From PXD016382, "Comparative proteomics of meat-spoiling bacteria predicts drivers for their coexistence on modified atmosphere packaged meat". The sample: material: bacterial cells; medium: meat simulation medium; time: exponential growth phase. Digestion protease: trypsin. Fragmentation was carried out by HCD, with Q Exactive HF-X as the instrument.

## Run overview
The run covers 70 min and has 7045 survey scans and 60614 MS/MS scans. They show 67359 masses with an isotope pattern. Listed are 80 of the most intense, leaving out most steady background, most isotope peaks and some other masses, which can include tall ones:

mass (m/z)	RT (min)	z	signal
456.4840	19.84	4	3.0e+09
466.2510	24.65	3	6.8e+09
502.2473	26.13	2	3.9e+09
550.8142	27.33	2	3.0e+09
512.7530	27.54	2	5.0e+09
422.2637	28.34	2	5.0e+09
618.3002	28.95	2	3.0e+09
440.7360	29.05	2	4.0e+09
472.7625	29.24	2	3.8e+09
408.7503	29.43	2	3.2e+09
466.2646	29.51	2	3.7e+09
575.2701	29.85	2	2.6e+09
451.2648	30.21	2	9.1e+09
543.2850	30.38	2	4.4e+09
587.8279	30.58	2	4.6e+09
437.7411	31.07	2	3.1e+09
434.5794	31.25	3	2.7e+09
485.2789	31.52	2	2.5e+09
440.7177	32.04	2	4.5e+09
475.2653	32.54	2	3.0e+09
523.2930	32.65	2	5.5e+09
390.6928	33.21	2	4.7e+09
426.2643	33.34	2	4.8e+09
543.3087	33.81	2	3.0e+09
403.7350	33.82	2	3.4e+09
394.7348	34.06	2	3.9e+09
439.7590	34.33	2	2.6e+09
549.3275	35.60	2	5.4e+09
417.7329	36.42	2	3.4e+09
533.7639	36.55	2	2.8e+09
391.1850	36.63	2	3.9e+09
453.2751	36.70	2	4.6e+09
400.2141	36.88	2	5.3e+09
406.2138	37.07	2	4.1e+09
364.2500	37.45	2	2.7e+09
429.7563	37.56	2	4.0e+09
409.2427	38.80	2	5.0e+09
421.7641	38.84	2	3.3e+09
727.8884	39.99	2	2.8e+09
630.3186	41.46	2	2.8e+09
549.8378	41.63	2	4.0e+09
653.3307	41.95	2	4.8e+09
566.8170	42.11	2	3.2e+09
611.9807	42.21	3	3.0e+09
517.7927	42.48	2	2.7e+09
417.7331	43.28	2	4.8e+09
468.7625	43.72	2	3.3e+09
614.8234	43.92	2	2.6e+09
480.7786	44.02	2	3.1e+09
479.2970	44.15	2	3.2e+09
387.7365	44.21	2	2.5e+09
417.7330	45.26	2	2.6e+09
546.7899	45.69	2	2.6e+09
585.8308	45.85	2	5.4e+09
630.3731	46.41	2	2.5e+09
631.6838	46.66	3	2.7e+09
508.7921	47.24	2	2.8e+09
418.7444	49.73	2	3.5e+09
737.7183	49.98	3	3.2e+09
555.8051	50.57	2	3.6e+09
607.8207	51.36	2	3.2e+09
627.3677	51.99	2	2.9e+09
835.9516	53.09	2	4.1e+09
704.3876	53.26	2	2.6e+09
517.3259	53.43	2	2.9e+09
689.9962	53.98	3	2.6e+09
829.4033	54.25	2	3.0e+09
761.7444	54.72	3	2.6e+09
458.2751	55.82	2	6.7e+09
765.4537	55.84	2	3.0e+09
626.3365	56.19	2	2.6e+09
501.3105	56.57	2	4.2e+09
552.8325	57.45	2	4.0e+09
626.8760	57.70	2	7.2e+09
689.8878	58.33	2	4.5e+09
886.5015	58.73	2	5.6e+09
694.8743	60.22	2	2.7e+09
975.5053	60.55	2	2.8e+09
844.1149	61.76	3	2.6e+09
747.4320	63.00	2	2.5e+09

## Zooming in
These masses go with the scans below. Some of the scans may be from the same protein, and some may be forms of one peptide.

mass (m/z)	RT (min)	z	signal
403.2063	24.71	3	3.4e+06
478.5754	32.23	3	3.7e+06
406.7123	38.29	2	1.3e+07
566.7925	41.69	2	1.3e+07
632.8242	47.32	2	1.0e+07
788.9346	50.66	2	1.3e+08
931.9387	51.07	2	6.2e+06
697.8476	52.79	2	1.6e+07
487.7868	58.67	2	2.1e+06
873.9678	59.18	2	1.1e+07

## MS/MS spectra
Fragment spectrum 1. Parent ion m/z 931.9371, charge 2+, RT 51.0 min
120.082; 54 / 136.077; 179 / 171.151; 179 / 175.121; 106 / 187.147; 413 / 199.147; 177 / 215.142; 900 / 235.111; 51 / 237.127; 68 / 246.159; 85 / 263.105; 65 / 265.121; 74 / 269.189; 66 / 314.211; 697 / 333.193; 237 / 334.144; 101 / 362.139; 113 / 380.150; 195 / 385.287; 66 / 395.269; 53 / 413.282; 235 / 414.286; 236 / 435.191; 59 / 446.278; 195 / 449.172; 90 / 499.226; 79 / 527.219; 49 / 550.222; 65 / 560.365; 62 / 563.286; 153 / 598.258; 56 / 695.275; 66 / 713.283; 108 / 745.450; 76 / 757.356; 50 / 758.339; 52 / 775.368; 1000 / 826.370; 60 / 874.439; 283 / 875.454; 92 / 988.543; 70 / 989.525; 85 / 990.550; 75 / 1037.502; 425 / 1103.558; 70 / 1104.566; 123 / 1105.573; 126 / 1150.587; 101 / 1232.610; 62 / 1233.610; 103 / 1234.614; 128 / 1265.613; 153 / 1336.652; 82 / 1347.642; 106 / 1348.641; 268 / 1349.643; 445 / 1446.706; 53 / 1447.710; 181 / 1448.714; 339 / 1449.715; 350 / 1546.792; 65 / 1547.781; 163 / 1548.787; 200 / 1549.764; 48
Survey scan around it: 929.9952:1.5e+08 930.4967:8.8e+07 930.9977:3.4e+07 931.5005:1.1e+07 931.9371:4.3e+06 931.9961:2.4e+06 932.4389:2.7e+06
Call: YTDFADIYVPDSNAGSK
Match probability: 99%
From: Uncharacterized protein (C122C_1368, A0A9Q3SWC9)
Peak labels: 775.368 y8 | 1037.502 y10 | 874.439 y9 | 380.150 b3 | 136.077 immonium Y | 563.286 y6 | 1265.613 y12 | 362.139 b3-H2O | 713.283 b6 | 334.144 int(DFA) | 1150.587 y11 | 449.172 int(DFAD) | 1336.652 y13 | 499.226 a4 | 265.121 b2 | 237.127 a2 | 695.275 b6-H2O | 826.370 b7 | 435.191 int(TDFA) | 598.258 b5 | 120.082 immonium F | 758.339 y8-NH3 | 757.356 y8-H2O | 527.219 b4

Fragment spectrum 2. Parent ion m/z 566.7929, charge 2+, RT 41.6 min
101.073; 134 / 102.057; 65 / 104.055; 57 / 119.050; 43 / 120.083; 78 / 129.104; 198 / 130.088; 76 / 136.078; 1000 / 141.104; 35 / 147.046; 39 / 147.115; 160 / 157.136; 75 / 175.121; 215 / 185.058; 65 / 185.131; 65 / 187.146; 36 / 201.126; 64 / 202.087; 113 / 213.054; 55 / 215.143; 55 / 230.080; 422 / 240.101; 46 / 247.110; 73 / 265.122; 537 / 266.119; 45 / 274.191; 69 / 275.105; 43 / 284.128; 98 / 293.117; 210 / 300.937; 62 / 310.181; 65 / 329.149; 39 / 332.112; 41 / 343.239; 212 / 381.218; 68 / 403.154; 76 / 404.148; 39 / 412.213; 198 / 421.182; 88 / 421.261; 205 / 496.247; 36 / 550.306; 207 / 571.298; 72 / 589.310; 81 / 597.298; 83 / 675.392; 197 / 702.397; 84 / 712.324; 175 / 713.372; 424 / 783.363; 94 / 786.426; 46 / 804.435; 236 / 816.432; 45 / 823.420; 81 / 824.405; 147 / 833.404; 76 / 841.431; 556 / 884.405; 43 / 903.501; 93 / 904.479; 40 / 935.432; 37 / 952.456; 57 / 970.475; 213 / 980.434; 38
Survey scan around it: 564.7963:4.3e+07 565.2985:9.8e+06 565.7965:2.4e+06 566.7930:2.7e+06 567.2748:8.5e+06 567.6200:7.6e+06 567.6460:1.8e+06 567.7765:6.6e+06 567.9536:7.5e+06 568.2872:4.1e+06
Call: DNVEANFPVK
Match probability: 99%
From: Adenine DNA glycosylase (mutY, A0A9Q3SVD4)
Peak labels: 230.080 b2 | 804.435 y7 | 343.239 y3 | 129.104 y1-H2O | 675.392 y6 | 147.115 y1 | 202.087 a2 | 903.501 y8 | 120.083 immonium F | 130.088 y1-NH3 | 102.057 immonium E | 213.054 b2-NH3 | 786.426 y7-H2O | 329.149 b3
Probable second peptide in the scan: YEQYEFVR/2 at m/z 567.27, with 175.121 y1 | 274.191 y2 | 293.117 b2 | 421.261 y3 | 550.306 y4 | 713.372 y5 | 841.431 y6 | 970.475 y7

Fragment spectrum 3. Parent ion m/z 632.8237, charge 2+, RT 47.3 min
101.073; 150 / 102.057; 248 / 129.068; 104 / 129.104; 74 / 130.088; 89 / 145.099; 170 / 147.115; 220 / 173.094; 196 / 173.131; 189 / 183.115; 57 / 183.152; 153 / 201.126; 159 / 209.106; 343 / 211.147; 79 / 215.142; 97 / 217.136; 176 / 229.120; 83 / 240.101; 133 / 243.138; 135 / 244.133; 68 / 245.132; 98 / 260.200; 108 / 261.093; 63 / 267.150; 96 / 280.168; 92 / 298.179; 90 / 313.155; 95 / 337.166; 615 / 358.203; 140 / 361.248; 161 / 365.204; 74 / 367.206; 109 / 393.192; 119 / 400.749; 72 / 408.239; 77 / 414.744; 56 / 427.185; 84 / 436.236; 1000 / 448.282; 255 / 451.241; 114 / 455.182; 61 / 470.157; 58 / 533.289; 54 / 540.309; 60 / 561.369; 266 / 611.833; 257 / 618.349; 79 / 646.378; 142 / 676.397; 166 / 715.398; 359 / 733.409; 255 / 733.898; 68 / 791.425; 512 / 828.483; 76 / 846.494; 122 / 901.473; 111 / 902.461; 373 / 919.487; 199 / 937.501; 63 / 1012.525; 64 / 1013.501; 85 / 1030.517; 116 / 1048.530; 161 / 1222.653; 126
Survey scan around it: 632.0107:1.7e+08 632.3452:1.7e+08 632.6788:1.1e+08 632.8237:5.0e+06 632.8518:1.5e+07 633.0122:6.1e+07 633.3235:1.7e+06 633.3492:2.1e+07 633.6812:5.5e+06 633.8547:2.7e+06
Call: MEIWSEQTIK
Match probability: 90%
From: Adenine DNA glycosylase (mutY, A0A9Q3SVD4)
Peak labels: 102.057 immonium E | 147.115 y1 | 361.248 y3 | 101.073 immonium Q | 260.200 y2 | 130.088 y1-NH3 | 618.349 y5 | 129.104 y1-H2O | 261.093 b2
Probable second peptide in the scan: AHQVPLSLEQNDLSTLK/3 at m/z 631.68, with 209.106 b2 | 337.166 b3 | 436.236 b4 | 448.282 y4 | 533.289 b5 | 561.369 y5 | 646.378 b6 | 676.397 y6 | 733.409 b7 | 846.494 b8

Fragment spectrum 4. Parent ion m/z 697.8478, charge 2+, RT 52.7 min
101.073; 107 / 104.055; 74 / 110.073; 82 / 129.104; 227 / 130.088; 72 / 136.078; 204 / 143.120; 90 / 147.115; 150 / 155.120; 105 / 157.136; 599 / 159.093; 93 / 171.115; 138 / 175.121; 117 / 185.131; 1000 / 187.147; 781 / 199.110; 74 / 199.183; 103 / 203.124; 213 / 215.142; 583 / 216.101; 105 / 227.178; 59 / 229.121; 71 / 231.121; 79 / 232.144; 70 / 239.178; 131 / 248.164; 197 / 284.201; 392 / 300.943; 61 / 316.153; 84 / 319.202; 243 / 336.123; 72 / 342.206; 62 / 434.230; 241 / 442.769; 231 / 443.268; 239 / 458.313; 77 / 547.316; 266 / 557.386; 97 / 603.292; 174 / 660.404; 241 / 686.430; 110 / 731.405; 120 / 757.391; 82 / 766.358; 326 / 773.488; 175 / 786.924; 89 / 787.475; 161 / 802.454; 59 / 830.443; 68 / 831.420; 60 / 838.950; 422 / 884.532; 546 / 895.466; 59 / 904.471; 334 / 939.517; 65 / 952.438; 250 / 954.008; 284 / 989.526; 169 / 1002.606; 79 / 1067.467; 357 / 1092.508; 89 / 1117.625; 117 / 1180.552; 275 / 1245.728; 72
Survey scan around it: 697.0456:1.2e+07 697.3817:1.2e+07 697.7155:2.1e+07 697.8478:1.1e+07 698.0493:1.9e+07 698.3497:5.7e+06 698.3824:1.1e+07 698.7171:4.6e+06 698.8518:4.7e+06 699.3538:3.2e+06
Call: TLLDWYNQEGR
Match probability: 99%
From: Adenine DNA glycosylase (mutY, A0A9Q3SVD4)
Peak labels: 187.147 a2 | 215.142 b2 | 1067.467 y8 | 766.358 y6 | 1180.552 y9 | 952.438 y7 | 136.078 immonium Y | 603.292 y5 | 175.121 y1 | 101.073 immonium Q | 159.093 immonium W | 232.144 y2 | 342.206 int(LLD)
Probable second peptide in the scan: KNDGQTIYDGLPTEVALVR/3 at m/z 697.04, with 458.313 y4 | 557.386 y5 | 686.430 y6 | 757.391 b7 | 787.475 y7 | 884.532 y8 | 1092.508 b10

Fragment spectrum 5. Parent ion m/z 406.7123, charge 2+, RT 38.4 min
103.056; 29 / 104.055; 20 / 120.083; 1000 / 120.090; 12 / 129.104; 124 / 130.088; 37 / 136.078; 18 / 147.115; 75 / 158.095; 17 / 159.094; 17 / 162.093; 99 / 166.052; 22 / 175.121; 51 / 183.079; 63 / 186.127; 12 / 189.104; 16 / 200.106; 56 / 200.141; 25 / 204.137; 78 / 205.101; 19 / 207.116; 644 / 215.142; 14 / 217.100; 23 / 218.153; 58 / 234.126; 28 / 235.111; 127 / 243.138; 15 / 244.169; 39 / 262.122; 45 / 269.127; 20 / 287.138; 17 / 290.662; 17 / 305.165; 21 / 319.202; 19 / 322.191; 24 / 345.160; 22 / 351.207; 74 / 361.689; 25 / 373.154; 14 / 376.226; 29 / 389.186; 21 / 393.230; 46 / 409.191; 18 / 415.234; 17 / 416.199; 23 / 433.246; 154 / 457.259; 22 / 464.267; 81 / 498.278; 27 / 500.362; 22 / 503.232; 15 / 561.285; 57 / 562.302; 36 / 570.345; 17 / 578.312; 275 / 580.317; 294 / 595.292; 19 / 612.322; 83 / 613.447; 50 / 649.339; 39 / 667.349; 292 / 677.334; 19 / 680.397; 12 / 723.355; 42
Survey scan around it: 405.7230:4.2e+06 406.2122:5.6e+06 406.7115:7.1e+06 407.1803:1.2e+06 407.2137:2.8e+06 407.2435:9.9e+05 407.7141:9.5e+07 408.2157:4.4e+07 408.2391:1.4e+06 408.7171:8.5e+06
Call: SFNAAFR
Match probability: 99%
From: Adenine DNA glycosylase (mutY, A0A9Q3SVD4)
Peak labels: 120.083 immonium F | 207.116 a2 | 578.312 y5 | 235.111 b2 | 464.267 y4 | 561.285 y5-NH3 | 175.121 y1 | 393.230 y3 | 262.122 int(FN) | 234.126 int(FN-CO) | 322.191 y2 | 217.100 b2-H2O | 305.165 y2-NH3 | 158.095 y1-NH3

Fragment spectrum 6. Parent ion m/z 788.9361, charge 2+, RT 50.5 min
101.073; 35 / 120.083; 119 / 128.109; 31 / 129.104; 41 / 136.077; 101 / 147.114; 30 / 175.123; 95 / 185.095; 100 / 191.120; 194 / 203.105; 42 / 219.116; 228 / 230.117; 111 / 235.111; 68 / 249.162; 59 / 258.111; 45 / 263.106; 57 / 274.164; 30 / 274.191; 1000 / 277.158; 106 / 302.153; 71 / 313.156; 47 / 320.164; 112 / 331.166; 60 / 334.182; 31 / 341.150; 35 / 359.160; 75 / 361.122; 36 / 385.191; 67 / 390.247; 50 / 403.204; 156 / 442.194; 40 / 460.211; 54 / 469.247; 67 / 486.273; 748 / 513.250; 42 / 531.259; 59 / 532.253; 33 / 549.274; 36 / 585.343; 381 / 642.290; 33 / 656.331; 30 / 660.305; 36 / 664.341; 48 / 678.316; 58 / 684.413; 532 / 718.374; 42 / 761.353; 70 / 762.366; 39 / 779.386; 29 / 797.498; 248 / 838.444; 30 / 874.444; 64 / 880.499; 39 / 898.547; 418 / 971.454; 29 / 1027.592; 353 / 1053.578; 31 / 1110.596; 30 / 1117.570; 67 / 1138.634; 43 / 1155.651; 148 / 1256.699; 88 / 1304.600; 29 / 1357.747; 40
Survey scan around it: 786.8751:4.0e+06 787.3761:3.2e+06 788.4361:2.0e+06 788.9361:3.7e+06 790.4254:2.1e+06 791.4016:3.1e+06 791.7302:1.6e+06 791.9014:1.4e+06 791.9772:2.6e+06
Call: AFTTQETIVVPDVR selected as M+1
Match probability: 99%
From: GAF domain-containing protein (KIJ12_03415, A0A9Q3SUY9)
Peak labels: 274.191 y2 | 486.273 y4 | 684.413 y6 | 898.547 y8 | 585.343 y5 | 1027.592 y9 | 797.498 y7 | 219.116 b2 | 191.120 a2 | 403.204 b4-H2O | 1155.651 y10 | 120.083 immonium F | 320.164 b3 | 230.117 int(TQ) | 185.095 int(TT-H2O) | 175.123 y1 | 1256.699 y11 | 359.160 int(TQE) | 302.153 b3-H2O | 761.353 b7-H2O | 469.247 y4-NH3 | 874.444 b8-H2O | 331.166 int(TTQ) | 531.259 b5-H2O | 678.316 b6 | 460.211 int(TTQE) | 390.247 y7-H2O^2+ | 313.156 int(TTQ-H2O) | 258.111 int(QE) | 1138.634 y10-NH3 | 203.105 int(TT) | 1357.747 y12 | 660.305 b6-H2O | 549.274 b5 | 341.150 int(TQE-H2O) | 101.073 immonium Q

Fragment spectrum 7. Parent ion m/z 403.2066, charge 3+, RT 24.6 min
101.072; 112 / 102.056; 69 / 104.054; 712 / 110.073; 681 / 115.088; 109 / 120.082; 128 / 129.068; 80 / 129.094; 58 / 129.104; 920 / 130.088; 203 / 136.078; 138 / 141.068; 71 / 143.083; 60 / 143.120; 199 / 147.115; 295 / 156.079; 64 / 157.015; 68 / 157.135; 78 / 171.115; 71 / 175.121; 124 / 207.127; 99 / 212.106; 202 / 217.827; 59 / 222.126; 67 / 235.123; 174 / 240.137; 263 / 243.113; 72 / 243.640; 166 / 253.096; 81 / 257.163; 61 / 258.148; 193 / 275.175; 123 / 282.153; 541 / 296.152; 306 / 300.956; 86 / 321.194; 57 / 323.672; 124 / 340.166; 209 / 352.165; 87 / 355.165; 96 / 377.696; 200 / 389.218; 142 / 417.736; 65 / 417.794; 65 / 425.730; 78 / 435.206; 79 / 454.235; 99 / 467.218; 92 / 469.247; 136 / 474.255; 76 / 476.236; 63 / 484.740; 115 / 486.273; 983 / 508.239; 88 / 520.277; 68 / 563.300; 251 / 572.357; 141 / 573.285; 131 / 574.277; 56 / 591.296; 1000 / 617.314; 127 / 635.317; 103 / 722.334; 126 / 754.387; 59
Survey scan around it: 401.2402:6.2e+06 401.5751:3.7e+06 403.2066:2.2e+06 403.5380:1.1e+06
Call: (pyro)-QKVDHMPNQK
Match probability: 99%
From: Adenine DNA glycosylase (mutY, A0A9Q3SVD4)
Peak labels: 591.296 b5 | 486.273 y4 | 129.104 y1-H2O | 104.054 immonium M | 110.073 immonium H | 296.152 b5^2+ | 147.115 y1 | 240.137 b2 | 563.300 a5 | 340.166 int(PNQ) | 130.088 y1-NH3 | 212.106 int(PN) | 377.696 y6^2+ | 258.148 y2-NH3 | 243.640 y4^2+ | 389.218 y3 | 469.247 y4-NH3 | 573.285 b5-H2O | 617.314 y5 | 722.334 b6 | 275.175 y2 | 484.740 y8^2+ | 101.072 immonium Q | 454.235 b4 | 467.218 b8^2+ | 352.165 int(VDH) | 253.096 int(DH) | 435.206 y7^2+ | 243.113 int(NQ) | 222.126 b2-H2O | 257.163 y2-H2O | 321.194 b3-H2O

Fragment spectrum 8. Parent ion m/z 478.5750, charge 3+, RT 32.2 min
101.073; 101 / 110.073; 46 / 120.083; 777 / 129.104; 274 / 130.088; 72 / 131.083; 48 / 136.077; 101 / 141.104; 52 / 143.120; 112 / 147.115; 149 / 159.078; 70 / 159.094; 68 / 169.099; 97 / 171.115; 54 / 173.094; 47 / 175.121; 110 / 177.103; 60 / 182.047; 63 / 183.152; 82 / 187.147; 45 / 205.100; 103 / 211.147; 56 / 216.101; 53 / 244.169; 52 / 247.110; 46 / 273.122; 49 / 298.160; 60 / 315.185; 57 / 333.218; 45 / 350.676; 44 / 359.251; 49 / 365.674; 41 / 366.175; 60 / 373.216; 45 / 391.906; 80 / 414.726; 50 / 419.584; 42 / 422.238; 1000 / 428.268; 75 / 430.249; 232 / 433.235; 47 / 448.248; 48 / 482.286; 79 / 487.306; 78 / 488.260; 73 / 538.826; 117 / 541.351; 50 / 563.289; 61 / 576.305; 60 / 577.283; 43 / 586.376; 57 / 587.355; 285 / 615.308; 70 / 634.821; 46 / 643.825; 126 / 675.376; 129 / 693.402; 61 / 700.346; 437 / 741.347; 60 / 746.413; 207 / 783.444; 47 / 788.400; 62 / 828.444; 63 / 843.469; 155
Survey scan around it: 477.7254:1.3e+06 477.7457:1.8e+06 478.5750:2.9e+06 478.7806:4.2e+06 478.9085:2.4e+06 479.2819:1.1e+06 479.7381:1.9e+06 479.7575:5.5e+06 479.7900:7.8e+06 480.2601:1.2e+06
Call: FGSQWKPDNQAR
Match probability: 99%
From: UPF0398 protein KIJ12_08260 (KIJ12_08260, A0A9Q3SWM6)
Peak labels: 120.083 immonium F | 700.346 y6 | 643.825 y11^2+ | 175.121 y1 | 205.100 b2 | 101.073 immonium Q | 488.260 y4 | 615.308 y10^2+ | 159.094 immonium W | 828.444 y7 | 563.289 y9-NH3^2+ | 177.103 a2 | 414.726 y7^2+ | 273.122 int(GSQ) | 634.821 y11-H2O^2+ | 350.676 y6^2+
Probable second peptide in the scan: IPAVQDSVK/2 at m/z 478.78, with 147.115 y1 | 211.147 b2 | 333.218 y3 | 448.248 y4 | 576.305 y5 | 675.376 y6 | 746.413 y7 | 843.469 y8

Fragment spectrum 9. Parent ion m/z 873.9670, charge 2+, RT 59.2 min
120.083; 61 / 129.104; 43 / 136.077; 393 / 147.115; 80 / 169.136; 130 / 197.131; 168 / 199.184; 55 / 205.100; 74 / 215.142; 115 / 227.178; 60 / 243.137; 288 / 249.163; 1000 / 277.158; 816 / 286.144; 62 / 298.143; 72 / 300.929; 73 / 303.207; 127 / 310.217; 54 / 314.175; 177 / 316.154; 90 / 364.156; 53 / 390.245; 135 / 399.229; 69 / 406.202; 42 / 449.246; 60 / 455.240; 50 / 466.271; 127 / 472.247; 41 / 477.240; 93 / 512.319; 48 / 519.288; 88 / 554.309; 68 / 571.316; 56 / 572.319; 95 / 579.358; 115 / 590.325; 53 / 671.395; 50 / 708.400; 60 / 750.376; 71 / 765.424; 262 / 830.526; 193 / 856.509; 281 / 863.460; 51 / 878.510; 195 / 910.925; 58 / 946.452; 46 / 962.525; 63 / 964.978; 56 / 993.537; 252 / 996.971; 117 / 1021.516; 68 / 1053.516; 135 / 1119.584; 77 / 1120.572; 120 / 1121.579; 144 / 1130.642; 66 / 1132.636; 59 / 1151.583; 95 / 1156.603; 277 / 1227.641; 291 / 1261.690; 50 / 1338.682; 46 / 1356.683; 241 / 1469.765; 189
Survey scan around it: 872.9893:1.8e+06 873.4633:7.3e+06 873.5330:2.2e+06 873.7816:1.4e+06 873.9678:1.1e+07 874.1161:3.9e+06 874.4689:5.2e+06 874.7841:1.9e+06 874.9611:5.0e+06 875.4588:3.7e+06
Call: YIIEAYDLGELYGVK selected as M+1
Match probability: 99%
From: Uncharacterized protein (C122C_1368, A0A9Q3SWC9)
Peak labels: 249.163 a2 | 277.158 b2 | 136.077 immonium Y | 1227.641 y11 | 243.137 int(IE) | 1156.603 y10 | 765.424 y7 | 993.537 y9 | 1356.683 y12 | 878.510 y8 | 1469.765 y13 | 314.175 int(IEA) | 390.245 b3 | 303.207 y3 | 466.271 y4 | 215.142 int(IE-CO) | 579.358 y5 | 572.319 b5-H2O | 477.240 int(IEAY) | 519.288 b4 | 147.115 y1 | 286.144 int(DLG) | 227.178 int(II) | 449.246 y4-NH3 | 708.400 y6 | 199.184 int(II-CO) | 364.156 int(EAY) | 590.325 b5 | 1338.682 y12-H2O | 129.104 y1-H2O | 406.202 int(ELY)

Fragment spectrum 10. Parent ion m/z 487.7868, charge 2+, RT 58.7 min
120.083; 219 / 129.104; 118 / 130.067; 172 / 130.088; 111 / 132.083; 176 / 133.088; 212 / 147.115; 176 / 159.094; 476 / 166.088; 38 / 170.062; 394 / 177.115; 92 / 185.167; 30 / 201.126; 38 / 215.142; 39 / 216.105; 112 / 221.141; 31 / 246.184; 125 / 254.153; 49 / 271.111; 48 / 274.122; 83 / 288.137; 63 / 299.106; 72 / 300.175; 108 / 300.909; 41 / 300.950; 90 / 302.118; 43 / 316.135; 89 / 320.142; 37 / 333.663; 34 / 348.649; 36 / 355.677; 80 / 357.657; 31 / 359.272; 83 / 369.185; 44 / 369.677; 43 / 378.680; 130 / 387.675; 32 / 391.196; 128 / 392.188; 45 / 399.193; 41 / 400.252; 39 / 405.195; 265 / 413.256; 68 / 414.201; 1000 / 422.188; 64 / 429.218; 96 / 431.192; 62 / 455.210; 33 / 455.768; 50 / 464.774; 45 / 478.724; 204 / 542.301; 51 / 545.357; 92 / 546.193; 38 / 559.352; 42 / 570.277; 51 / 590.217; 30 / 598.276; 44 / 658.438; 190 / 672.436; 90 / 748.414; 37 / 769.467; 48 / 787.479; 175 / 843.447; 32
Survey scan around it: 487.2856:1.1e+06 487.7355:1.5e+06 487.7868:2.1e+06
Call: WEIWLVK selected as M+1
Match probability: 99%
From: Adenine DNA glycosylase (mutY, A0A9Q3SVD4)
Peak labels: 159.094 immonium W | 658.438 y5 | 147.115 y1 | 787.479 y6 | 246.184 y2 | 129.104 y1-H2O | 130.088 y1-NH3 | 429.218 b3 | 545.357 y4 | 316.135 b2 | 359.272 y3 | 288.137 a2 | 542.301 int(EIWL) | 769.467 y6-H2O

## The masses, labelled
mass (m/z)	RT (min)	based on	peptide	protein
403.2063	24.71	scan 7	(pyro)-QKVDHMPNQK	mutY
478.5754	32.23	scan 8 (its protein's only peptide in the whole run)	FGSQWKPDNQAR	UPF0398 protein KIJ12_08260 (A0A9Q3SWM6) (rests on one peptide)
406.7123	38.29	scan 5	SFNAAFR	mutY
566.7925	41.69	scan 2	DNVEANFPVK	mutY
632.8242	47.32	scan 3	MEIWSEQTIK	mutY
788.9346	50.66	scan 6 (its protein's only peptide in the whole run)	AFTTQETIVVPDVR selected as M+1	GAF domain-containing protein (A0A9Q3SUY9) (rests on one peptide)
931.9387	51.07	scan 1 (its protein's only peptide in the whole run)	YTDFADIYVPDSNAGSK	Uncharacterized protein (A0A9Q3SWC9) (rests on one peptide)
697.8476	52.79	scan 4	TLLDWYNQEGR	mutY
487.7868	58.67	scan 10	WEIWLVK selected as M+1	mutY
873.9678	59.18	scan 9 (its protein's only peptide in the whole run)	YIIEAYDLGELYGVK selected as M+1	Uncharacterized protein (A0A9Q3SWC9) (rests on one peptide)

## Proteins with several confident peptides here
- Scans 1 and 9: 2 peptides of Uncharacterized protein (C122C_1368, A0A9Q3SWC9). These scans cover residues 20-36 and 42-56 of its 85 residues.
- Scans 2, 3, 4, 5, 7 and 10: 6 peptides of Adenine DNA glycosylase (mutY, A0A9Q3SVD4). These scans cover residues 1-10, 15-25, 212-228 and 297-313 of its 340 residues.